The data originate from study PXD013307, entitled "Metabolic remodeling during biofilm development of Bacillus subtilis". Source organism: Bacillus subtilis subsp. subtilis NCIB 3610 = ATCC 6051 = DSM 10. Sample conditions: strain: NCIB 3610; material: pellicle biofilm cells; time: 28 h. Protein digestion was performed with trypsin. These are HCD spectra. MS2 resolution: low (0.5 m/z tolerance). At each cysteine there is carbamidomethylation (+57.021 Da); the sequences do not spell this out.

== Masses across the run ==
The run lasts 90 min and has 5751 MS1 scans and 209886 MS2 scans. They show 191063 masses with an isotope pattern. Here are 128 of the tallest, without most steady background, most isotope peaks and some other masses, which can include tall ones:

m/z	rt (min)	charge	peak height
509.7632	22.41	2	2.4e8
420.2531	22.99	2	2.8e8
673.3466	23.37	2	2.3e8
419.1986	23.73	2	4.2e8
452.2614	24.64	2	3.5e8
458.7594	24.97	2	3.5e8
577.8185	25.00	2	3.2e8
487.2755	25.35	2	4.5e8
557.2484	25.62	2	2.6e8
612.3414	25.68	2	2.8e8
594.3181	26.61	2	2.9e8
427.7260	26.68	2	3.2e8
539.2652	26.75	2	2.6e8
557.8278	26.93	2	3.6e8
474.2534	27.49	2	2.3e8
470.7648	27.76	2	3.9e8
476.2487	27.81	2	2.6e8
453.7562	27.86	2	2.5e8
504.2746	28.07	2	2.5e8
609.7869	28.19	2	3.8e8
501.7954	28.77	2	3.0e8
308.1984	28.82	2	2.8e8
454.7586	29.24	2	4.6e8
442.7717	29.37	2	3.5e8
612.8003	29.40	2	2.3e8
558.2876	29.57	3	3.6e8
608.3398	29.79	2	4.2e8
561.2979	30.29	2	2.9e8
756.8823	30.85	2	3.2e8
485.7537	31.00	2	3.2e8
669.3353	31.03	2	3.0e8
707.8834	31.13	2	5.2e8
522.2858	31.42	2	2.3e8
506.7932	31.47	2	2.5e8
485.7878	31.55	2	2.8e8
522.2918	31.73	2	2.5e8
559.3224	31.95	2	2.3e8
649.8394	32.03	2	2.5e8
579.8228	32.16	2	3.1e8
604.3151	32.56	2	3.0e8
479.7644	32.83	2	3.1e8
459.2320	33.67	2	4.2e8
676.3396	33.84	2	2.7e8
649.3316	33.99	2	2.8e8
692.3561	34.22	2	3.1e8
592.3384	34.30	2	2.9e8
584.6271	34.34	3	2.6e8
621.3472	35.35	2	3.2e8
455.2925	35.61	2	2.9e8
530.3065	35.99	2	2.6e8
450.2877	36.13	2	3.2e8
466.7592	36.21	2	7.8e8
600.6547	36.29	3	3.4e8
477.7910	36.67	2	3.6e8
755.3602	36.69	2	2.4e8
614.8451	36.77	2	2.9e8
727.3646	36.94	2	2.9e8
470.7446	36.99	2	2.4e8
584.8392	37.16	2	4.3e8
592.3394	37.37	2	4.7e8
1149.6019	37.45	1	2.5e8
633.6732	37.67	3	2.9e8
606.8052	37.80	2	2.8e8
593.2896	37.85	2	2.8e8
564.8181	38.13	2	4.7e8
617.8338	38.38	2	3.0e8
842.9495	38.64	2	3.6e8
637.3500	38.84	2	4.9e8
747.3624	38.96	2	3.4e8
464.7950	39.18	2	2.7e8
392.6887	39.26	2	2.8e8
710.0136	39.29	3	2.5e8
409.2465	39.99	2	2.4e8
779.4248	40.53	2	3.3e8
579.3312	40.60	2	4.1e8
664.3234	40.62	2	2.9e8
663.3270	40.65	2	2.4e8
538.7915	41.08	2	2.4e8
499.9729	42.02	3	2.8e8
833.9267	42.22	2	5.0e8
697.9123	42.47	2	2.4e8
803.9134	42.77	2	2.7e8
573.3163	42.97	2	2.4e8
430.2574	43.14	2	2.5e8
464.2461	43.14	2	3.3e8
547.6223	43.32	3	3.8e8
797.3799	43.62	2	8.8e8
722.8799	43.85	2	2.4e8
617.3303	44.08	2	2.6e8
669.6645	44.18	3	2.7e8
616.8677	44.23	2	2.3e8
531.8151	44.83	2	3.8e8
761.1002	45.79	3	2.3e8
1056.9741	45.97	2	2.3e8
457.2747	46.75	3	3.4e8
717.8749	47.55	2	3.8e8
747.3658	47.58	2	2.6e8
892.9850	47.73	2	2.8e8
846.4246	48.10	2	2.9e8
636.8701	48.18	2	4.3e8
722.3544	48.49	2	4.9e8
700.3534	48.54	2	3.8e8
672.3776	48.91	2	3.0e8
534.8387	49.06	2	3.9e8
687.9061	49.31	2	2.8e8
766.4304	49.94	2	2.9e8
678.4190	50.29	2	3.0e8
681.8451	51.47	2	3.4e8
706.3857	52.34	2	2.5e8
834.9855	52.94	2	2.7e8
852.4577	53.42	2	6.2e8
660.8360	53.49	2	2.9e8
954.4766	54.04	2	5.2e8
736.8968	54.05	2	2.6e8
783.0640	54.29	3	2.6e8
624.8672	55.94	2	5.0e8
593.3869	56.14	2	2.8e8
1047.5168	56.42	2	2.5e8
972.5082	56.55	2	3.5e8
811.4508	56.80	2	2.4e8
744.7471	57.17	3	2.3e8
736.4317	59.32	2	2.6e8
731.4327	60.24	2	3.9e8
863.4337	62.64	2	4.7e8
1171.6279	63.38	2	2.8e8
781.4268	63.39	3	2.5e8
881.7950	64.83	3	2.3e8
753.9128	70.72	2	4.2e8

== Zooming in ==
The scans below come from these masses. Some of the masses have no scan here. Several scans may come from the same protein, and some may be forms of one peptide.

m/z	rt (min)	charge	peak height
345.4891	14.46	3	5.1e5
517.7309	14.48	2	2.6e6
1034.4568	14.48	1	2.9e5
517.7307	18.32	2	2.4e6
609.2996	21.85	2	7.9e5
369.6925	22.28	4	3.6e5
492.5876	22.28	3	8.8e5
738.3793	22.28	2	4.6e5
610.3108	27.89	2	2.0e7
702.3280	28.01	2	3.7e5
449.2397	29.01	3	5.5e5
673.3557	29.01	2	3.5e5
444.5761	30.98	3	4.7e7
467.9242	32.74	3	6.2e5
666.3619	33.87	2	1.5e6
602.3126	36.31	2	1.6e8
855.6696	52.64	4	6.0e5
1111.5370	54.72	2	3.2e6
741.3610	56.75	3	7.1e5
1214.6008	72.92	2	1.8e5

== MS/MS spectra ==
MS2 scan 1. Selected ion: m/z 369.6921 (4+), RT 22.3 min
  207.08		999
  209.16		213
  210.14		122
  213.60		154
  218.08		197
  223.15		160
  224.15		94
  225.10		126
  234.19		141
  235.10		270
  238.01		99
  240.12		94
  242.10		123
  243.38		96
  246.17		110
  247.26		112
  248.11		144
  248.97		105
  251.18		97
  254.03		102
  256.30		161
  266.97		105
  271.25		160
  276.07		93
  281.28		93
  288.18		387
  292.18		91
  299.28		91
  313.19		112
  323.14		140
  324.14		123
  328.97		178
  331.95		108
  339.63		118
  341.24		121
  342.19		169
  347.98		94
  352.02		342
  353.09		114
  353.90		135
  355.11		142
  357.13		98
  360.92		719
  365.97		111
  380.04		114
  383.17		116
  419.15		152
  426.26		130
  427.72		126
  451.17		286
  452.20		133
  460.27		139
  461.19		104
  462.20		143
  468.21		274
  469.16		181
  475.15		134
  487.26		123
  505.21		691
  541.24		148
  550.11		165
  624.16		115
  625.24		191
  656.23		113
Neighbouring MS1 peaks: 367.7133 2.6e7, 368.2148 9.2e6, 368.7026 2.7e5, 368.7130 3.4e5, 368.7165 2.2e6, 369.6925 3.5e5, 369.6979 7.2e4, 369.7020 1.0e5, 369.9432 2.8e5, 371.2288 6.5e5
Putative peptide: IKLSYNTDDAHAK
P(correct): 0.95
From: Oligopeptide-binding protein OppA (oppA, P24141)
Explained peaks:
  207.08		999 none
  209.16		213 none
  210.14		122 none
  213.60		154 none
  218.08		197 y2
  223.15		160 none
  224.15		94 none
  225.10		126 none
  234.19		141 none
  235.10		270 none
  238.01		99 none
  240.12		94 none
  242.10		123 b2
  243.38		96 none
  246.17		110 none
  247.26		112 none
  248.11		144 none
  248.97		105 none
  251.18		97 none
  254.03		102 none
  256.30		161 none
  266.97		105 none
  271.25		160 none
  276.07		93 none
  281.28		93 none
  288.18		387 none
  292.18		91 none
  299.28		91 none
  313.19		112 none
  323.14		140 none
  324.14		123 none
  328.97		178 none
  331.95		108 none
  339.63		118 none
  341.24		121 none
  342.19		169 none
  347.98		94 none
  352.02		342 none
  353.09		114 none
  353.90		135 none
  355.11		142 y3 or b3
  357.13		98 none
  360.92		719 none
  365.97		111 none
  380.04		114 none
  383.17		116 none
  419.15		152 none
  426.26		130 y4
  427.72		126 none
  451.17		286 none
  452.20		133 none
  460.27		139 none
  461.19		104 none
  462.20		143 none
  468.21		274 b8^2
  469.16		181 none
  475.15		134 none
  487.26		123 none
  505.21		691 none
  541.24		148 y5
  550.11		165 none
  624.16		115 none
  625.24		191 none
  656.23		113 y6

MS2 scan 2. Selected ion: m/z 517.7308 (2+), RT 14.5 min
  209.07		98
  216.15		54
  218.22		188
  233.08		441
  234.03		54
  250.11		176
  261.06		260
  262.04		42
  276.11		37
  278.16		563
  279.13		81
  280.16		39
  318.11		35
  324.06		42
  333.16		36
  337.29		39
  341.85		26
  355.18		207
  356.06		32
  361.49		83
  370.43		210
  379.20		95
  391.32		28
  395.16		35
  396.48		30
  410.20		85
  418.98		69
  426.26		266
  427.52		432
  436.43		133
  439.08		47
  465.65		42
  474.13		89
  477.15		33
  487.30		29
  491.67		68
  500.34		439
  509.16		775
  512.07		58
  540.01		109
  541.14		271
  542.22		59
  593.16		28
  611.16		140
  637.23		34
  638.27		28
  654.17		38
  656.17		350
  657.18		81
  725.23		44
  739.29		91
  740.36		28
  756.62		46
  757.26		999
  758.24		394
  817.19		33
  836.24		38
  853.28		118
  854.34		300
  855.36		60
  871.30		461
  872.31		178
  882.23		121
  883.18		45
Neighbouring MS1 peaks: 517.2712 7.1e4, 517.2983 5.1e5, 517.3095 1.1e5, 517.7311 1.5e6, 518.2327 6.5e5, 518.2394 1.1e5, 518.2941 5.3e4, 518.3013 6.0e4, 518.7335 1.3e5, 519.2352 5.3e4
Compared with scan 1, the neutral mass is about 441.29 Da lighter. Shared peaks include scan 1's y2, y4, y5 and y6.
Putative peptide: YNTDDAHAK
P(correct): 0.99
From: Oligopeptide-binding protein OppA (oppA, P24141)
Explained peaks:
  209.07		98 none
  216.15		54 none
  218.22		188 y2
  233.08		441 none
  234.03		54 none
  250.11		176 a2
  261.06		260 b2-NH3
  262.04		42 none
  276.11		37 none
  278.16		563 b2
  279.13		81 none
  280.16		39 none
  318.11		35 none
  324.06		42 none
  333.16		36 none
  337.29		39 none
  341.85		26 none
  355.18		207 y3
  356.06		32 y3 13C
  361.49		83 none
  370.43		210 none
  379.20		95 b3
  391.32		28 none
  395.16		35 none
  396.48		30 none
  410.20		85 none
  418.98		69 none
  426.26		266 y4
  427.52		432 none
  436.43		133 y8^2
  439.08		47 none
  465.65		42 none
  474.13		89 none
  477.15		33 b4-NH3
  487.30		29 none
  491.67		68 none
  500.34		439 none
  509.16		775 prec-H2O^2
  512.07		58 none
  540.01		109 none
  541.14		271 y5
  542.22		59 y5 13C
  593.16		28 none
  611.16		140 none
  637.23		34 none
  638.27		28 none
  654.17		38 none
  656.17		350 y6
  657.18		81 y6 13C
  725.23		44 none
  739.29		91 y7-H2O
  740.36		28 none
  756.62		46 none
  757.26		999 y7
  758.24		394 y7 13C
  817.19		33 b7
  836.24		38 none
  853.28		118 y8-H2O
  854.34		300 none
  855.36		60 none
  871.30		461 y8
  872.31		178 y8 13C
  882.23		121 none
  883.18		45 none

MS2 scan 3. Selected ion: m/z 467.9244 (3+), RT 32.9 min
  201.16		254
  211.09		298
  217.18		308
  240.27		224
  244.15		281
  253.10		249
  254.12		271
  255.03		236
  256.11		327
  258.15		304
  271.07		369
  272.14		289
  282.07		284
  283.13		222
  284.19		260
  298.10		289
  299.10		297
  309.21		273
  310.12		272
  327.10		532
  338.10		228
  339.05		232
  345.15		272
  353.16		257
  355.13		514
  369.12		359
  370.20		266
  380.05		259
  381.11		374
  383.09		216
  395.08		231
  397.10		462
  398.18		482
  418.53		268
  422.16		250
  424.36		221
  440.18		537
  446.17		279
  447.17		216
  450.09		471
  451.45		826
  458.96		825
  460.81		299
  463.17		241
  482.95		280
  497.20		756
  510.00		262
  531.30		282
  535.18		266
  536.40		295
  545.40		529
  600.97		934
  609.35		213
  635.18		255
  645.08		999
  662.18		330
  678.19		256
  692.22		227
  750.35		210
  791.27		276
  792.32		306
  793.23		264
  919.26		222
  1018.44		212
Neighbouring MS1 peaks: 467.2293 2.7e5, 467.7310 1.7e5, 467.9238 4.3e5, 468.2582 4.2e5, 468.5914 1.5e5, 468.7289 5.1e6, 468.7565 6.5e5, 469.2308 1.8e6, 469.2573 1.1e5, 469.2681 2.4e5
Putative peptide: IAQAVQEMWKK[Butyryl]
P(correct): 0.25
Close rivals: IAQAVQEMWK[Butyryl]K - 0.25; LAQAVQEMWK[Butyryl]K - 0.25; none of these - 0.25
From: Oligopeptide-binding protein OppA (oppA, P24141), if the peptide is right
Explained peaks (first sequence):
  201.16		254 none
  211.09		298 none
  217.18		308 y1
  240.27		224 none
  244.15		281 none
  253.10		249 none
  254.12		271 none
  255.03		236 none
  256.11		327 none
  258.15		304 none
  271.07		369 none
  272.14		289 none
  282.07		284 none
  283.13		222 none
  284.19		260 none
  298.10		289 none
  299.10		297 none
  309.21		273 none
  310.12		272 none
  327.10		532 none
  338.10		228 none
  339.05		232 none
  345.15		272 y2
  353.16		257 none
  355.13		514 none
  369.12		359 none
  370.20		266 none
  380.05		259 none
  381.11		374 none
  383.09		216 none
  395.08		231 none
  397.10		462 none
  398.18		482 none
  418.53		268 none
  422.16		250 none
  424.36		221 none
  440.18		537 none
  446.17		279 none
  447.17		216 none
  450.09		471 none
  451.45		826 none
  458.96		825 none
  460.81		299 none
  463.17		241 none
  482.95		280 none
  497.20		756 none
  510.00		262 y7^2
  531.30		282 y3
  535.18		266 none
  536.40		295 none
  545.40		529 y8^2
  600.97		934 none
  609.35		213 y9^2
  635.18		255 none
  645.08		999 y10^2
  662.18		330 y4
  678.19		256 none
  692.22		227 none
  750.35		210 none
  791.27		276 y5
  792.32		306 none
  793.23		264 none
  919.26		222 none
  1018.44		212 y7

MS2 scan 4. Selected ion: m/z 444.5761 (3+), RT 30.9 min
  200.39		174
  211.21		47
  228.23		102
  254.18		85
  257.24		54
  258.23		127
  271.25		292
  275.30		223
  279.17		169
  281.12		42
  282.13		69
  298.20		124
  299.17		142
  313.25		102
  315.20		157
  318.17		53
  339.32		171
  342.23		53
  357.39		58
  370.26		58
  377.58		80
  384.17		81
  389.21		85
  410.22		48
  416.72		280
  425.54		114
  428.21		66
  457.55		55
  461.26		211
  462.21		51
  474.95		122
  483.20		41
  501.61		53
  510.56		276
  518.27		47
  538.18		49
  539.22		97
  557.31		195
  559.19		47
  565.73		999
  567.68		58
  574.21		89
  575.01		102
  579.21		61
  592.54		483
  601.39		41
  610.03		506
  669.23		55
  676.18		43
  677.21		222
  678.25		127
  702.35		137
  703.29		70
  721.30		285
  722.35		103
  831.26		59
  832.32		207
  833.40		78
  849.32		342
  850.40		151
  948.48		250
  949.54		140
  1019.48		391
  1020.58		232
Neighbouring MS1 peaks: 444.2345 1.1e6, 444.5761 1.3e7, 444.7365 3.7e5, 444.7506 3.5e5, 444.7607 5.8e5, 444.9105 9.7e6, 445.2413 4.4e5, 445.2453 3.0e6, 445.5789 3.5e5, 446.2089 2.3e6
Putative peptide: IAQAVQEMWKK
P(correct): 0.50
Close rivals: LAQAVQEMWKK - 0.50
The sequence fits with Ile and with Leu.
From: Oligopeptide-binding protein OppA (oppA, P24141)
Explained peaks (first sequence):
  200.39		174 none
  211.21		47 none
  228.23		102 none
  254.18		85 none
  257.24		54 y2-H2O
  258.23		127 none
  271.25		292 none
  275.30		223 y2
  279.17		169 none
  281.12		42 none
  282.13		69 none
  298.20		124 none
  299.17		142 none
  313.25		102 b3
  315.20		157 none
  318.17		53 none
  339.32		171 none
  342.23		53 none
  357.39		58 none
  370.26		58 none
  377.58		80 none
  384.17		81 b4
  389.21		85 none
  410.22		48 none
  416.72		280 none
  425.54		114 y6^2
  428.21		66 none
  457.55		55 none
  461.26		211 y3
  462.21		51 y3 13C
  474.95		122 y7^2
  483.20		41 b5
  501.61		53 none
  510.56		276 y8^2
  518.27		47 none
  538.18		49 none
  539.22		97 none
  557.31		195 none
  559.19		47 none
  565.73		999 y9-H2O^2 or y9-NH3^2
  567.68		58 none
  574.21		89 y9^2 or y4-H2O
  575.01		102 none
  579.21		61 none
  592.54		483 none
  601.39		41 none
  610.03		506 y10^2
  669.23		55 none
  676.18		43 none
  677.21		222 none
  678.25		127 none
  702.35		137 none
  703.29		70 none
  721.30		285 y5
  722.35		103 y5 13C
  831.26		59 none
  832.32		207 none
  833.40		78 none
  849.32		342 y6
  850.40		151 y6 13C
  948.48		250 y7
  949.54		140 y7 13C
  1019.48		391 y8
  1020.58		232 y8 13C

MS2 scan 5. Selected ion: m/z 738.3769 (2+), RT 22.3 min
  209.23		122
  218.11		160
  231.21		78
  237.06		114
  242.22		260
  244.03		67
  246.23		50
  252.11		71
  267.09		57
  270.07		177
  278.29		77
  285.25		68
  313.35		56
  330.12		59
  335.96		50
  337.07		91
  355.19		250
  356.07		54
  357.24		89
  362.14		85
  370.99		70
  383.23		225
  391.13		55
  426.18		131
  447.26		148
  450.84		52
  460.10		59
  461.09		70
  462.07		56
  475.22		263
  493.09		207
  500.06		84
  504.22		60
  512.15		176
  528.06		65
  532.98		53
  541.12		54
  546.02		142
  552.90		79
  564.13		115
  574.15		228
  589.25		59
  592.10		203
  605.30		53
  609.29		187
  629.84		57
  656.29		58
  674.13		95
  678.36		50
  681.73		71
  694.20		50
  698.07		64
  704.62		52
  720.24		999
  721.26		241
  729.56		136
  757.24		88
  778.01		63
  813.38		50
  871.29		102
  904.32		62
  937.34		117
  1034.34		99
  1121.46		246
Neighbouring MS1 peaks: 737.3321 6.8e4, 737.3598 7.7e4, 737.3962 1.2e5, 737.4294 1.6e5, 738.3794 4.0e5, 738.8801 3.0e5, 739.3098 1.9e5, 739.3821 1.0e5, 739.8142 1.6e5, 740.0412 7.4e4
The same neutral mass as scan 1, at another charge and at about the same time. Recurring here: scan 1's b2, y2, y4, y5 and y6.
Putative peptide: IKLSYNTDDAHAK
P(correct): 0.99
From: Oligopeptide-binding protein OppA (oppA, P24141)
Explained peaks:
  209.23		122 none
  218.11		160 y2
  231.21		78 none
  237.06		114 none
  242.22		260 b2
  244.03		67 none
  246.23		50 none
  252.11		71 none
  267.09		57 none
  270.07		177 none
  278.29		77 none
  285.25		68 none
  313.35		56 none
  330.12		59 none
  335.96		50 none
  337.07		91 y3-H2O or b3-H2O
  355.19		250 y3 or b3
  356.07		54 none
  357.24		89 none
  362.14		85 none
  370.99		70 none
  383.23		225 none
  391.13		55 none
  426.18		131 y4
  447.26		148 none
  450.84		52 none
  460.10		59 none
  461.09		70 none
  462.07		56 none
  475.22		263 none
  493.09		207 none
  500.06		84 none
  504.22		60 none
  512.15		176 none
  528.06		65 none
  532.98		53 none
  541.12		54 y5
  546.02		142 none
  552.90		79 none
  564.13		115 none
  574.15		228 none
  589.25		59 none
  592.10		203 none
  605.30		53 b5
  609.29		187 none
  629.84		57 none
  656.29		58 y6
  674.13		95 none
  678.36		50 none
  681.73		71 y12^2
  694.20		50 none
  698.07		64 none
  704.62		52 none
  720.24		999 none
  721.26		241 none
  729.56		136 prec-H2O^2
  757.24		88 y7
  778.01		63 none
  813.38		50 none
  871.29		102 y8
  904.32		62 none
  937.34		117 none
  1034.34		99 y9
  1121.46		246 y10 or b10

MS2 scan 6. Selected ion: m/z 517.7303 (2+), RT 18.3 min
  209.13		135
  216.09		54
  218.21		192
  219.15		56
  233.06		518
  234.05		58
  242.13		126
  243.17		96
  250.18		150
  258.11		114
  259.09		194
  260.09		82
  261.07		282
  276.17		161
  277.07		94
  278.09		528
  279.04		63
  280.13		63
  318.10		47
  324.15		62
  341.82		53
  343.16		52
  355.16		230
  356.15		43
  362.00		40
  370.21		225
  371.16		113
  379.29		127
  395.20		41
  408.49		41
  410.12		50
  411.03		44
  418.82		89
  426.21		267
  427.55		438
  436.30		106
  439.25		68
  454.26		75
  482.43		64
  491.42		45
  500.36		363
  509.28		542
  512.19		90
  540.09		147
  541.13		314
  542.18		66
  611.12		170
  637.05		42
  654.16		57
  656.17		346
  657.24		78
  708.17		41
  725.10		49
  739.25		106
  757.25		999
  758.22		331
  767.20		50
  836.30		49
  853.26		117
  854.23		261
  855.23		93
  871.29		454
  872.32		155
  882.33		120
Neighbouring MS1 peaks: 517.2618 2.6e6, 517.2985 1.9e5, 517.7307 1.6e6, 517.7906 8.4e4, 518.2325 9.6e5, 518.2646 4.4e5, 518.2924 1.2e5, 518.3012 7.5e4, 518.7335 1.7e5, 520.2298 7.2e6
Same precursor as scan 2, but 4 min later. Shared peaks include scan 2's b2, y2, y3, y4, y5, y6, y7 and y8.
Putative peptide: YNTDDAHAK
P(correct): 0.99
From: Oligopeptide-binding protein OppA (oppA, P24141)
Explained peaks:
  209.13		135 none
  216.09		54 none
  218.21		192 y2
  219.15		56 none
  233.06		518 none
  234.05		58 none
  242.13		126 none
  243.17		96 none
  250.18		150 a2
  258.11		114 none
  259.09		194 none
  260.09		82 none
  261.07		282 b2-NH3
  276.17		161 none
  277.07		94 none
  278.09		528 b2
  279.04		63 none
  280.13		63 none
  318.10		47 none
  324.15		62 none
  341.82		53 none
  343.16		52 none
  355.16		230 y3
  356.15		43 y3 13C
  362.00		40 b3-NH3
  370.21		225 none
  371.16		113 none
  379.29		127 b3 or y7^2
  395.20		41 none
  408.49		41 none
  410.12		50 none
  411.03		44 none
  418.82		89 none
  426.21		267 y4
  427.55		438 none
  436.30		106 none
  439.25		68 none
  454.26		75 none
  482.43		64 none
  491.42		45 none
  500.36		363 none
  509.28		542 none
  512.19		90 none
  540.09		147 none
  541.13		314 y5
  542.18		66 y5 13C
  611.12		170 none
  637.05		42 none
  654.16		57 none
  656.17		346 y6
  657.24		78 y6 13C
  708.17		41 none
  725.10		49 none
  739.25		106 y7-H2O
  757.25		999 y7
  758.22		331 y7 13C
  767.20		50 none
  836.30		49 none
  853.26		117 y8-H2O
  854.23		261 y8-NH3
  855.23		93 y8-NH3 13C
  871.29		454 y8
  872.32		155 y8 13C
  882.33		120 none

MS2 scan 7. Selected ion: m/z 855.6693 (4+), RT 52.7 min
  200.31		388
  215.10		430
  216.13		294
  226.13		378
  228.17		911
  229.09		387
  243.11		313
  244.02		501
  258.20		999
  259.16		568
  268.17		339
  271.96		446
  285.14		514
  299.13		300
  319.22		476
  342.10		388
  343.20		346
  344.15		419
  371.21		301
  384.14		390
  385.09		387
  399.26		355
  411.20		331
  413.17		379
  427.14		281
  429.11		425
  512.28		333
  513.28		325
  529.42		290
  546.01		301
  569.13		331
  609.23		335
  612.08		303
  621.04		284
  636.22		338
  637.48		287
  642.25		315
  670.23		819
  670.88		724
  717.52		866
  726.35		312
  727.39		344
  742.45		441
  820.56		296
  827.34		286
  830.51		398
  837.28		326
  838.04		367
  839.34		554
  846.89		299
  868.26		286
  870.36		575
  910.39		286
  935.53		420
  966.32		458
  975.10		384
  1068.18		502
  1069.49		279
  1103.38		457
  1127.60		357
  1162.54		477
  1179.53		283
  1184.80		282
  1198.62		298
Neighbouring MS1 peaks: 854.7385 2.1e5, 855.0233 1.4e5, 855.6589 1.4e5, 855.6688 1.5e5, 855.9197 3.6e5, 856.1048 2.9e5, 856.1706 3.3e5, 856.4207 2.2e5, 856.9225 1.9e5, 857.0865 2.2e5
Putative peptide: NLGVDVELDNSEWNVYIDKLHSQDYQIGR
P(correct): 0.90
From: Oligopeptide-binding protein OppA (oppA, P24141)
Explained peaks:
  200.31		388 none
  215.10		430 none
  216.13		294 none
  226.13		378 none
  228.17		911 b2
  229.09		387 none
  243.11		313 none
  244.02		501 none
  258.20		999 none
  259.16		568 none
  268.17		339 none
  271.96		446 none
  285.14		514 b3
  299.13		300 none
  319.22		476 none
  342.10		388 none
  343.20		346 none
  344.15		419 none
  371.21		301 none
  384.14		390 b4
  385.09		387 none
  399.26		355 none
  411.20		331 none
  413.17		379 none
  427.14		281 none
  429.11		425 none
  512.28		333 none
  513.28		325 none
  529.42		290 none
  546.01		301 none
  569.13		331 none
  609.23		335 none
  612.08		303 none
  621.04		284 none
  636.22		338 y5
  637.48		287 none
  642.25		315 none
  670.23		819 none
  670.88		724 none
  717.52		866 none
  726.35		312 none
  727.39		344 b7
  742.45		441 none
  820.56		296 none
  827.34		286 none
  830.51		398 none
  837.28		326 none
  838.04		367 none
  839.34		554 none
  846.89		299 none
  868.26		286 y14^2
  870.36		575 none
  910.39		286 none
  935.53		420 none
  966.32		458 y8
  975.10		384 y16^2
  1068.18		502 y17^2
  1069.49		279 b10
  1103.38		457 y9
  1127.60		357 none
  1162.54		477 none
  1179.53		283 none
  1184.80		282 none
  1198.62		298 y10-H2O

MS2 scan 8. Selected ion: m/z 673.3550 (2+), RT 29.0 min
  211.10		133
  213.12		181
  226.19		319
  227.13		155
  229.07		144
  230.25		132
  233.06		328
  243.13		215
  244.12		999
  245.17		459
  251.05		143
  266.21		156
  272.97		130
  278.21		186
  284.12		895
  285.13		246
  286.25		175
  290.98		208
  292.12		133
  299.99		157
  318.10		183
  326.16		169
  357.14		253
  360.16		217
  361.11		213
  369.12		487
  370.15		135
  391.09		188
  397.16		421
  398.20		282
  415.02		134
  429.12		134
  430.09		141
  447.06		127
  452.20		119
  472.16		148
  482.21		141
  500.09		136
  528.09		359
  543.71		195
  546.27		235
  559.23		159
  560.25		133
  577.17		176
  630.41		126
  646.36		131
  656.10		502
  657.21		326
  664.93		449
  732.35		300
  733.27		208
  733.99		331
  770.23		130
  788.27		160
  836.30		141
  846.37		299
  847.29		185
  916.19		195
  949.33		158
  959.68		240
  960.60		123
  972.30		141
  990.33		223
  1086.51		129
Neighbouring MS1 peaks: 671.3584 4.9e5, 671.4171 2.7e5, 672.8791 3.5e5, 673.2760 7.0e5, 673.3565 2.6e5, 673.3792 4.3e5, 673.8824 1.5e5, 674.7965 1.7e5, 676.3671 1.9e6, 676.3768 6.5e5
Putative peptide: EMGLSK[Butyryl]ASDLPK
P(correct): 0.90
From: Oligopeptide-binding protein OppA (oppA, P24141)
Explained peaks:
  211.10		133 none
  213.12		181 none
  226.19		319 y2-H2O
  227.13		155 none
  229.07		144 none
  230.25		132 none
  233.06		328 a2
  243.13		215 b2-H2O
  244.12		999 y2
  245.17		459 none
  251.05		143 none
  266.21		156 none
  272.97		130 none
  278.21		186 none
  284.12		895 none
  285.13		246 none
  286.25		175 none
  290.98		208 none
  292.12		133 none
  299.99		157 b3-H2O
  318.10		183 b3
  326.16		169 none
  357.14		253 y3
  360.16		217 none
  361.11		213 none
  369.12		487 none
  370.15		135 none
  391.09		188 none
  397.16		421 none
  398.20		282 none
  415.02		134 y7^2
  429.12		134 none
  430.09		141 none
  447.06		127 none
  452.20		119 none
  472.16		148 y4
  482.21		141 none
  500.09		136 b5-H2O
  528.09		359 none
  543.71		195 none
  546.27		235 none
  559.23		159 y5
  560.25		133 none
  577.17		176 none
  630.41		126 y6
  646.36		131 none
  656.10		502 none
  657.21		326 none
  664.93		449 none
  732.35		300 none
  733.27		208 none
  733.99		331 none
  770.23		130 none
  788.27		160 none
  836.30		141 none
  846.37		299 none
  847.29		185 none
  916.19		195 none
  949.33		158 none
  959.68		240 none
  960.60		123 none
  972.30		141 none
  990.33		223 none
  1086.51		129 none

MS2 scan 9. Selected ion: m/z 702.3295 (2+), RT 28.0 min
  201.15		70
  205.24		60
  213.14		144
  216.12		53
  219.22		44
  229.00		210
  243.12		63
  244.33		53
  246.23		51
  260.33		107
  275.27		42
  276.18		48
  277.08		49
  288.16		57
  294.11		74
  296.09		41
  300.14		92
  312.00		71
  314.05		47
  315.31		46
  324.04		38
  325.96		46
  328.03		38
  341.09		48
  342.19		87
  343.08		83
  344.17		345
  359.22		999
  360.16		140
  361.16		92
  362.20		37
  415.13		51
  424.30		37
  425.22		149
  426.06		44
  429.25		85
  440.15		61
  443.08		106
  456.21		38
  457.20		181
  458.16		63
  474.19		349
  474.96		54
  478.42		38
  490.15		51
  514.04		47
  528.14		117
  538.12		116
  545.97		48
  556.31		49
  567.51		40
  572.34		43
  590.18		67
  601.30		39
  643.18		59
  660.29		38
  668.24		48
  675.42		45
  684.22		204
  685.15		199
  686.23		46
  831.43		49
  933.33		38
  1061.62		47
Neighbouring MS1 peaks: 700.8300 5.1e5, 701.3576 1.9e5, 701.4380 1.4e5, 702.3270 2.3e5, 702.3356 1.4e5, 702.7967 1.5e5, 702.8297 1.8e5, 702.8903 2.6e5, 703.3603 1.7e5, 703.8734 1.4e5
Putative peptide: GFEDNK[Butyryl]EGYFK
P(correct): 0.40
Close rivals: none of these - 0.60
From: Oligopeptide-binding protein OppA (oppA, P24141), if the peptide is right
Explained peaks:
  201.15		70 none
  205.24		60 b2
  213.14		144 none
  216.12		53 none
  219.22		44 none
  229.00		210 none
  243.12		63 none
  244.33		53 none
  246.23		51 none
  260.33		107 none
  275.27		42 none
  276.18		48 y2-H2O
  277.08		49 y2-NH3
  288.16		57 none
  294.11		74 y2
  296.09		41 none
  300.14		92 none
  312.00		71 none
  314.05		47 none
  315.31		46 none
  324.04		38 none
  325.96		46 none
  328.03		38 none
  341.09		48 none
  342.19		87 none
  343.08		83 none
  344.17		345 none
  359.22		999 none
  360.16		140 none
  361.16		92 none
  362.20		37 none
  415.13		51 none
  424.30		37 none
  425.22		149 none
  426.06		44 none
  429.25		85 none
  440.15		61 y3-NH3
  443.08		106 none
  456.21		38 none
  457.20		181 y3
  458.16		63 y3 13C
  474.19		349 b8^2
  474.96		54 none
  478.42		38 none
  490.15		51 none
  514.04		47 none
  528.14		117 none
  538.12		116 none
  545.97		48 none
  556.31		49 none
  567.51		40 none
  572.34		43 none
  590.18		67 none
  601.30		39 none
  643.18		59 y5
  660.29		38 none
  668.24		48 none
  675.42		45 none
  684.22		204 none
  685.15		199 none
  686.23		46 none
  831.43		49 none
  933.33		38 none
  1061.62		47 none

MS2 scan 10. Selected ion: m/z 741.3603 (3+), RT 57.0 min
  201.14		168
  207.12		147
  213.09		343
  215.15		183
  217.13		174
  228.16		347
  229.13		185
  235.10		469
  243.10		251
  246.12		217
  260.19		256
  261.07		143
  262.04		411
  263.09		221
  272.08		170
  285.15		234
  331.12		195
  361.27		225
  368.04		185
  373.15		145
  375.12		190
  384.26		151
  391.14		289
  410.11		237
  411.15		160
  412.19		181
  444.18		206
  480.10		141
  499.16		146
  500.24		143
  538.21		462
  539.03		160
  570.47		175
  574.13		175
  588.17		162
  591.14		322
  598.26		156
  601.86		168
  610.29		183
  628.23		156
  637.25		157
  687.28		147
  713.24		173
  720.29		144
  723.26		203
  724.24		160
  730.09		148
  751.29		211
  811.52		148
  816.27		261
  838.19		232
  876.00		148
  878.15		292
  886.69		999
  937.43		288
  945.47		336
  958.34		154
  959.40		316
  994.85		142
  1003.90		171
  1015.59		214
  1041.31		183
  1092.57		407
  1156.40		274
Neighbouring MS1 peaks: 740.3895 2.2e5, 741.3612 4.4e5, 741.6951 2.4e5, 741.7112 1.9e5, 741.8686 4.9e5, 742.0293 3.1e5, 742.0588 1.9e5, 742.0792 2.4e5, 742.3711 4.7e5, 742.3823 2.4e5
Against scan 7, this peptide measures about 1197.59 Da lighter. Shared peaks include scan 7's b2, b3 and b4.
Putative peptide: NLGVDVELDNSEWNVYIDK
P(correct): 0.80
Close rivals: DLGVNVELDNSEWNVYIDK - 0.20
The fragments do not clearly separate these candidates.
From: Oligopeptide-binding protein OppA (oppA, P24141), if the peptide is right
Explained peaks (first sequence):
  201.14		168 none
  207.12		147 none
  213.09		343 none
  215.15		183 none
  217.13		174 none
  228.16		347 b2
  229.13		185 none
  235.10		469 none
  243.10		251 none
  246.12		217 none
  260.19		256 none
  261.07		143 none
  262.04		411 y2
  263.09		221 none
  272.08		170 none
  285.15		234 b3
  331.12		195 none
  361.27		225 none
  368.04		185 none
  373.15		145 none
  375.12		190 y3
  384.26		151 b4
  391.14		289 none
  410.11		237 none
  411.15		160 none
  412.19		181 none
  444.18		206 none
  480.10		141 none
  499.16		146 b5
  500.24		143 none
  538.21		462 y4
  539.03		160 y4 13C
  570.47		175 none
  574.13		175 none
  588.17		162 none
  591.14		322 none
  598.26		156 b6
  601.86		168 none
  610.29		183 none
  628.23		156 none
  637.25		157 y5
  687.28		147 none
  713.24		173 none
  720.29		144 none
  723.26		203 none
  724.24		160 none
  730.09		148 none
  751.29		211 y6
  811.52		148 none
  816.27		261 none
  838.19		232 none
  876.00		148 none
  878.15		292 none
  886.69		999 none
  937.43		288 y7
  945.47		336 none
  958.34		154 none
  959.40		316 none
  994.85		142 none
  1003.90		171 none
  1015.59		214 none
  1041.31		183 none
  1092.57		407 none
  1156.40		274 b11

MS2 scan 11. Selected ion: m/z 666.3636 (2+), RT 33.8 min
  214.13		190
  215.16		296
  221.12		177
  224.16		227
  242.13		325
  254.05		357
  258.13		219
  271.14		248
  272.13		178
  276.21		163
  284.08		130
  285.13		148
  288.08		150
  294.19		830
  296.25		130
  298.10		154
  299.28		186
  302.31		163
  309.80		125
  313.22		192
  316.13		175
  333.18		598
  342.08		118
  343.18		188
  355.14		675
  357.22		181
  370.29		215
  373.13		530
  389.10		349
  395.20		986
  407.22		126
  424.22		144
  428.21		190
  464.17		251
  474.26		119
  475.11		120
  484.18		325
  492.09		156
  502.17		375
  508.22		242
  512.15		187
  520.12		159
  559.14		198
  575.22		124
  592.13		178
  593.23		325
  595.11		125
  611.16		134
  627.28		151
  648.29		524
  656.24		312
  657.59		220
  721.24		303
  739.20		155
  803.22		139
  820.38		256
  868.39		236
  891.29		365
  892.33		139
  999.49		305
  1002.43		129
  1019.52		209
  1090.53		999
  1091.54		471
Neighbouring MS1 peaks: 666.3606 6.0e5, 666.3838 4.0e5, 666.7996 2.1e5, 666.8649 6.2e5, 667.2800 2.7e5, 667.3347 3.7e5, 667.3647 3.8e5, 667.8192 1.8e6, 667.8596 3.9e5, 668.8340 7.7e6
Putative peptide: KIAQAVQEMWK
P(correct): 0.50
Close rivals: KLAQAVQEMWK - 0.50
The sequence fits with Ile and with Leu.
From: Oligopeptide-binding protein OppA (oppA, P24141)
Explained peaks (first sequence):
  214.13		190 a2
  215.16		296 none
  221.12		177 none
  224.16		227 b2-H2O
  242.13		325 b2
  254.05		357 none
  258.13		219 none
  271.14		248 none
  272.13		178 none
  276.21		163 none
  284.08		130 none
  285.13		148 a3
  288.08		150 none
  294.19		830 none
  296.25		130 b3-NH3
  298.10		154 none
  299.28		186 none
  302.31		163 none
  309.80		125 none
  313.22		192 b3
  316.13		175 y2-NH3
  333.18		598 y2
  342.08		118 none
  343.18		188 none
  355.14		675 none
  357.22		181 none
  370.29		215 none
  373.13		530 none
  389.10		349 none
  395.20		986 none
  407.22		126 none
  424.22		144 b4-NH3
  428.21		190 none
  464.17		251 y3
  474.26		119 none
  475.11		120 none
  484.18		325 none
  492.09		156 none
  502.17		375 none
  508.22		242 none
  512.15		187 b5
  520.12		159 none
  559.14		198 none
  575.22		124 y4-H2O
  592.13		178 none
  593.23		325 y4
  595.11		125 none
  611.16		134 none
  627.28		151 none
  648.29		524 none
  656.24		312 none
  657.59		220 prec-H2O^2
  721.24		303 y5
  739.20		155 none
  803.22		139 none
  820.38		256 y6
  868.39		236 b8
  891.29		365 y7
  892.33		139 y7 13C
  999.49		305 b9
  1002.43		129 y8-NH3
  1019.52		209 y8
  1090.53		999 y9
  1091.54		471 y9 13C

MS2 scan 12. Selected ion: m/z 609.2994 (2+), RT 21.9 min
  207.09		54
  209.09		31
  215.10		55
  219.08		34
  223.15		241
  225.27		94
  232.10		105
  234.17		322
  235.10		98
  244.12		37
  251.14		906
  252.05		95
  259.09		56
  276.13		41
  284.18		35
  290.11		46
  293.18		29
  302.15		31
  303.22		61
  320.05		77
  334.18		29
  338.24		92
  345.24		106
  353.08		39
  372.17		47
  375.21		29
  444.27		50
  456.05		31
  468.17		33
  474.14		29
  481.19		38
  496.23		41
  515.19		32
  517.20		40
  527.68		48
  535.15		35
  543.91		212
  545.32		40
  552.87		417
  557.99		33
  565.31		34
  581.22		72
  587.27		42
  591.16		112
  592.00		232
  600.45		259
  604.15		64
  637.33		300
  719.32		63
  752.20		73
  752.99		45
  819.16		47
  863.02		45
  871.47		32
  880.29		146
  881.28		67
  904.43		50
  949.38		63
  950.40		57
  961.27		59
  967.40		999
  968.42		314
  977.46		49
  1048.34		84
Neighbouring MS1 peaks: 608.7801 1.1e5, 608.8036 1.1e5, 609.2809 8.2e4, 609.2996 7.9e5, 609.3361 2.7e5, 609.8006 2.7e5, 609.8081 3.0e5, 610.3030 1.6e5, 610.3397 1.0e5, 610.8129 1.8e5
Putative peptide: LHSQDYQ[Deamidated]IGR
P(correct): 0.98
From: Oligopeptide-binding protein OppA (oppA, P24141)
Explained peaks:
  207.09		54 none
  209.09		31 none
  215.10		55 y2-NH3
  219.08		34 none
  223.15		241 a2
  225.27		94 none
  232.10		105 y2
  234.17		322 none
  235.10		98 none
  244.12		37 none
  251.14		906 b2
  252.05		95 none
  259.09		56 none
  276.13		41 none
  284.18		35 none
  290.11		46 none
  293.18		29 none
  302.15		31 none
  303.22		61 none
  320.05		77 b3-H2O
  334.18		29 none
  338.24		92 b3
  345.24		106 y3
  353.08		39 none
  372.17		47 none
  375.21		29 none
  444.27		50 none
  456.05		31 none
  468.17		33 none
  474.14		29 y4
  481.19		38 none
  496.23		41 none
  515.19		32 none
  517.20		40 none
  527.68		48 none
  535.15		35 none
  543.91		212 y9-H2O^2
  545.32		40 none
  552.87		417 y9^2
  557.99		33 none
  565.31		34 none
  581.22		72 b5
  587.27		42 none
  591.16		112 none
  592.00		232 none
  600.45		259 prec-H2O^2
  604.15		64 none
  637.33		300 y5
  719.32		63 none
  752.20		73 none
  752.99		45 none
  819.16		47 none
  863.02		45 none
  871.47		32 none
  880.29		146 y7
  881.28		67 y7 13C
  904.43		50 none
  949.38		63 y8-H2O
  950.40		57 none
  961.27		59 none
  967.40		999 y8
  968.42		314 y8 13C
  977.46		49 none
  1048.34		84 none

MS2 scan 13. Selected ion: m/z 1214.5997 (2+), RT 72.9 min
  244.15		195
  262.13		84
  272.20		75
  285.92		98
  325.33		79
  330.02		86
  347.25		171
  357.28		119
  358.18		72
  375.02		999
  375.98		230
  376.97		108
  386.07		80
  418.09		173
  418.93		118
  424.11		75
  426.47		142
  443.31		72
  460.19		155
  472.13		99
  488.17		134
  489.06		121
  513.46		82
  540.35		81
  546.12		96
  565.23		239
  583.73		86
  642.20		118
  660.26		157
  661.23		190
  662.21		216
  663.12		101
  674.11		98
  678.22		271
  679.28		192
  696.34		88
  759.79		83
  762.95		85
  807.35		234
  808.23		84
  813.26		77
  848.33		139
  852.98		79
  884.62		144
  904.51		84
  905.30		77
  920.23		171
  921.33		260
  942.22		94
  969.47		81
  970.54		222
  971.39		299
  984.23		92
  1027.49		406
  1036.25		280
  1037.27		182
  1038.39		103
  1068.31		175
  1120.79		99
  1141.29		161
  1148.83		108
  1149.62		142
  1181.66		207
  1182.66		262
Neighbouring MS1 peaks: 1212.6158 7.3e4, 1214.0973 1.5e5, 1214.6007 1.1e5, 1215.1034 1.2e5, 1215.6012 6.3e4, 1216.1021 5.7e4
Putative peptide: MGWLGDFNDPINFLELFRDK picked at isotope +1
P(correct): 0.98
From: Oligopeptide-binding protein OppA (oppA, P24141)
Explained peaks:
  244.15		195 y2-H2O
  262.13		84 y2
  272.20		75 none
  285.92		98 none
  325.33		79 none
  330.02		86 none
  347.25		171 none
  357.28		119 none
  358.18		72 none
  375.02		999 b3
  375.98		230 b3 13C
  376.97		108 none
  386.07		80 none
  418.09		173 y3
  418.93		118 none
  424.11		75 none
  426.47		142 none
  443.31		72 none
  460.19		155 a4
  472.13		99 none
  488.17		134 b4
  489.06		121 none
  513.46		82 none
  540.35		81 none
  546.12		96 none
  565.23		239 y4
  583.73		86 none
  642.20		118 b6-H2O
  660.26		157 b6
  661.23		190 y5-NH3
  662.21		216 none
  663.12		101 none
  674.11		98 none
  678.22		271 y5
  679.28		192 none
  696.34		88 y11^2
  759.79		83 none
  762.95		85 none
  807.35		234 y6 or b7
  808.23		84 none
  813.26		77 none
  848.33		139 none
  852.98		79 none
  884.62		144 y14^2
  904.51		84 none
  905.30		77 none
  920.23		171 none
  921.33		260 b8
  942.22		94 none
  969.47		81 none
  970.54		222 y16^2
  971.39		299 none
  984.23		92 none
  1027.49		406 y17^2
  1036.25		280 b9
  1037.27		182 b9 13C
  1038.39		103 none
  1068.31		175 none
  1120.79		99 none
  1141.29		161 none
  1148.83		108 none
  1149.62		142 none
  1181.66		207 y9
  1182.66		262 none

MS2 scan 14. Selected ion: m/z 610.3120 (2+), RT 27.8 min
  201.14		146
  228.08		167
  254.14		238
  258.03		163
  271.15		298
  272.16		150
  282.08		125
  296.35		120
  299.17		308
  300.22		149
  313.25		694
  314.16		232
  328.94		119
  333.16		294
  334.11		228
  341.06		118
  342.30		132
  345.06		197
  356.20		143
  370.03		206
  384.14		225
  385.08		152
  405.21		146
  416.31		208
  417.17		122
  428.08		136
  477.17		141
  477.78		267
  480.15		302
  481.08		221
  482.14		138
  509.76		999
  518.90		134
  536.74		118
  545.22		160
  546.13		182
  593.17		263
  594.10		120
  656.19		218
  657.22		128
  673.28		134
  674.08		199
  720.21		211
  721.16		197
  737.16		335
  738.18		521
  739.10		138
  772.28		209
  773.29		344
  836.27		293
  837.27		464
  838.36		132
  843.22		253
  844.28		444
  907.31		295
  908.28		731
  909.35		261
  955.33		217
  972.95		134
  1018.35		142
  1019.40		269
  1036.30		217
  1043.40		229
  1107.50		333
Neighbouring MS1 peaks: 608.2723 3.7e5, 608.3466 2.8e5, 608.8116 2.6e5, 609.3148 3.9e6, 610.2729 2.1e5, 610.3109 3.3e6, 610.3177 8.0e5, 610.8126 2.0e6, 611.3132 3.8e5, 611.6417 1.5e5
Putative peptide: IAQAVQEM[Oxidation]WK
P(correct): 0.50
Close rivals: LAQAVQEM[Oxidation]WK - 0.50
The sequence fits with Ile and with Leu.
From: Oligopeptide-binding protein OppA (oppA, P24141)
Explained peaks (first sequence):
  201.14		146 none
  228.08		167 none
  254.14		238 none
  258.03		163 none
  271.15		298 none
  272.16		150 none
  282.08		125 none
  296.35		120 none
  299.17		308 none
  300.22		149 none
  313.25		694 b3
  314.16		232 none
  328.94		119 none
  333.16		294 y2
  334.11		228 none
  341.06		118 none
  342.30		132 none
  345.06		197 none
  356.20		143 a4
  370.03		206 none
  384.14		225 b4
  385.08		152 none
  405.21		146 none
  416.31		208 none
  417.17		122 none
  428.08		136 none
  477.17		141 none
  477.78		267 none
  480.15		302 y3
  481.08		221 none
  482.14		138 none
  509.76		999 none
  518.90		134 none
  536.74		118 none
  545.22		160 none
  546.13		182 none
  593.17		263 none
  594.10		120 none
  656.19		218 none
  657.22		128 none
  673.28		134 none
  674.08		199 none
  720.21		211 y5-NH3
  721.16		197 none
  737.16		335 y5
  738.18		521 none
  739.10		138 none
  772.28		209 none
  773.29		344 none
  836.27		293 y6
  837.27		464 none
  838.36		132 none
  843.22		253 none
  844.28		444 none
  907.31		295 y7
  908.28		731 none
  909.35		261 none
  955.33		217 none
  972.95		134 none
  1018.35		142 y8-NH3
  1019.40		269 none
  1036.30		217 none
  1043.40		229 none
  1107.50		333 none

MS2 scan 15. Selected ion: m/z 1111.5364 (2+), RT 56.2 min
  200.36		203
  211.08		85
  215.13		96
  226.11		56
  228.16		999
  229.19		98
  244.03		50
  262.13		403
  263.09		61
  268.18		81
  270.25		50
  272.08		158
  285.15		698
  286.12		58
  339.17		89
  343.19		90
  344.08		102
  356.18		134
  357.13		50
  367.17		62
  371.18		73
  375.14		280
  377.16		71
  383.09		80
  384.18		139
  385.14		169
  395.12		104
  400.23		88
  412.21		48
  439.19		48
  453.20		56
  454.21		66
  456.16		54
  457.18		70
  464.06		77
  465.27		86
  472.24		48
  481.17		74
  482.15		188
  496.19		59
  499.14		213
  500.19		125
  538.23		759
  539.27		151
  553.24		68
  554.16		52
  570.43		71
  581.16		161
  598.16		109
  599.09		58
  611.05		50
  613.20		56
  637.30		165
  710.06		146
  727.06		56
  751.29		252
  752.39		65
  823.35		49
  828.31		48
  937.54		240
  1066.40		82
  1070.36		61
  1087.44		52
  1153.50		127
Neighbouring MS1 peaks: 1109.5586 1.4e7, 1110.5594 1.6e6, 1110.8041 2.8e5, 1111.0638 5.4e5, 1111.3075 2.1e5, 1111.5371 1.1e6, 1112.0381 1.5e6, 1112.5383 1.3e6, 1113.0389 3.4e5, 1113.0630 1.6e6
Compared with scan 7, the neutral mass is about 1197.59 Da lighter. Recurring here: scan 7's b2, b3 and b4.
Putative peptide: NLGVDVELDNSEWNVYIDK
P(correct): 0.98
From: Oligopeptide-binding protein OppA (oppA, P24141)
Explained peaks:
  200.36		203 none
  211.08		85 b2-NH3
  215.13		96 none
  226.11		56 none
  228.16		999 b2
  229.19		98 none
  244.03		50 y2-H2O
  262.13		403 y2
  263.09		61 none
  268.18		81 b3-NH3
  270.25		50 none
  272.08		158 none
  285.15		698 b3
  286.12		58 none
  339.17		89 none
  343.19		90 none
  344.08		102 none
  356.18		134 a4
  357.13		50 none
  367.17		62 b4-NH3
  371.18		73 none
  375.14		280 y3
  377.16		71 none
  383.09		80 none
  384.18		139 b4
  385.14		169 none
  395.12		104 none
  400.23		88 none
  412.21		48 none
  439.19		48 none
  453.20		56 none
  454.21		66 none
  456.16		54 none
  457.18		70 none
  464.06		77 none
  465.27		86 none
  472.24		48 none
  481.17		74 b5-H2O
  482.15		188 b5-NH3
  496.19		59 none
  499.14		213 b5
  500.19		125 none
  538.23		759 y4
  539.27		151 y4 13C
  553.24		68 none
  554.16		52 none
  570.43		71 none
  581.16		161 b6-NH3
  598.16		109 b6
  599.09		58 none
  611.05		50 none
  613.20		56 none
  637.30		165 y5
  710.06		146 none
  727.06		56 none
  751.29		252 y6
  752.39		65 y6 13C
  823.35		49 b8-NH3
  828.31		48 none
  937.54		240 y7 or b9-H2O
  1066.40		82 y8
  1070.36		61 none
  1087.44		52 none
  1153.50		127 y9

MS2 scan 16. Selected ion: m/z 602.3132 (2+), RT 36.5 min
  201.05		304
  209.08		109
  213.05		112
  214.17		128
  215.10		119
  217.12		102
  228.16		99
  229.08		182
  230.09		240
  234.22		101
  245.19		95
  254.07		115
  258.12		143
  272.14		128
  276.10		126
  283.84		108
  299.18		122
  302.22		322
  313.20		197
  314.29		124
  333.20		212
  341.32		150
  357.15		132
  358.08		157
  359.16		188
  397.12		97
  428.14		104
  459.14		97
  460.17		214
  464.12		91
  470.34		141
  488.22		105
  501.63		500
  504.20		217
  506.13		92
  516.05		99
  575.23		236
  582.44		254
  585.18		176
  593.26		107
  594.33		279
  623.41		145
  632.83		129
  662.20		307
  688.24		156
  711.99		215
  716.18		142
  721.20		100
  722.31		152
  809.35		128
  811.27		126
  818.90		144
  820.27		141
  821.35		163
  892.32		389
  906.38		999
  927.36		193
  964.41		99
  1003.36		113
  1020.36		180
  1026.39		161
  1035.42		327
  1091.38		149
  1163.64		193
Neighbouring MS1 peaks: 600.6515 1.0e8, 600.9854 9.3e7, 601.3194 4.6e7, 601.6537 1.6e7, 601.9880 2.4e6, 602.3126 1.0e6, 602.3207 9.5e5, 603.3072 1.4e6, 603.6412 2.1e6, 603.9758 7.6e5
Putative peptide: IAQAVQEMWK
P(correct): 0.45
Close rivals: LAQAVQEMWK - 0.45
The sequence fits with Ile and with Leu.
From: Oligopeptide-binding protein OppA (oppA, P24141)
Explained peaks (first sequence):
  201.05		304 none
  209.08		109 none
  213.05		112 none
  214.17		128 none
  215.10		119 none
  217.12		102 none
  228.16		99 none
  229.08		182 none
  230.09		240 none
  234.22		101 none
  245.19		95 none
  254.07		115 none
  258.12		143 none
  272.14		128 none
  276.10		126 none
  283.84		108 none
  299.18		122 none
  302.22		322 none
  313.20		197 b3
  314.29		124 none
  333.20		212 y2
  341.32		150 none
  357.15		132 none
  358.08		157 none
  359.16		188 none
  397.12		97 none
  428.14		104 none
  459.14		97 none
  460.17		214 none
  464.12		91 y3
  470.34		141 none
  488.22		105 none
  501.63		500 none
  504.20		217 none
  506.13		92 none
  516.05		99 none
  575.23		236 y4-H2O
  582.44		254 none
  585.18		176 none
  593.26		107 none
  594.33		279 none
  623.41		145 none
  632.83		129 none
  662.20		307 none
  688.24		156 none
  711.99		215 none
  716.18		142 none
  721.20		100 y5
  722.31		152 b7-H2O
  809.35		128 none
  811.27		126 none
  818.90		144 none
  820.27		141 y6
  821.35		163 none
  892.32		389 none
  906.38		999 none
  927.36		193 none
  964.41		99 none
  1003.36		113 none
  1020.36		180 none
  1026.39		161 none
  1035.42		327 none
  1091.38		149 none
  1163.64		193 none

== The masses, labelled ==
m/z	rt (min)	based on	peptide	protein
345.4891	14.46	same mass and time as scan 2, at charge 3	YNTDDAHAK	oppA
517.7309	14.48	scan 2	YNTDDAHAK	oppA
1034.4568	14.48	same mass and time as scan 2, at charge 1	YNTDDAHAK	oppA
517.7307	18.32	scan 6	YNTDDAHAK	oppA
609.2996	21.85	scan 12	LHSQDYQ[Deamidated]IGR	oppA
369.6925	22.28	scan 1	IKLSYNTDDAHAK	oppA
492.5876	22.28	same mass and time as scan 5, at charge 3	IKLSYNTDDAHAK	oppA
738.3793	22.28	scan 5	IKLSYNTDDAHAK	oppA
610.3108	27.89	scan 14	IAQAVQEM[Oxidation]WK (I or L uncertain)	oppA
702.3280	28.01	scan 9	GFEDNK[Butyryl]EGYFK (only a guess)	oppA, if the peptide is right
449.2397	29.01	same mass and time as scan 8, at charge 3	EMGLSK[Butyryl]ASDLPK	oppA
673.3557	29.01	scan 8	EMGLSK[Butyryl]ASDLPK	oppA
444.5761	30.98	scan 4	IAQAVQEMWKK (I or L uncertain)	oppA
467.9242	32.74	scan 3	IAQAVQEMWKK[Butyryl] (only a guess)	oppA, if the peptide is right
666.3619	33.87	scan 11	KIAQAVQEMWK (I or L uncertain)	oppA
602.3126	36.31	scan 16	IAQAVQEMWK (I or L uncertain)	oppA
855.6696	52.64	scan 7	NLGVDVELDNSEWNVYIDKLHSQDYQIGR	oppA
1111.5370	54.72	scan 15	NLGVDVELDNSEWNVYIDK	oppA
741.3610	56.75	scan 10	NLGVDVELDNSEWNVYIDK (uncertain)	oppA, if the peptide is right
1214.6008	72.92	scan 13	MGWLGDFNDPINFLELFRDK picked at isotope +1	oppA

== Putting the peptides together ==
- Scans 1, 2, 4, 5, 6, 7, 8, 11, 12, 13, 14, 15 and 16: 10 peptides of Oligopeptide-binding protein OppA (oppA, P24141). These scans cover residues 379-463 of its 545 residues. Scans 3, 9 and 10 may belong here too.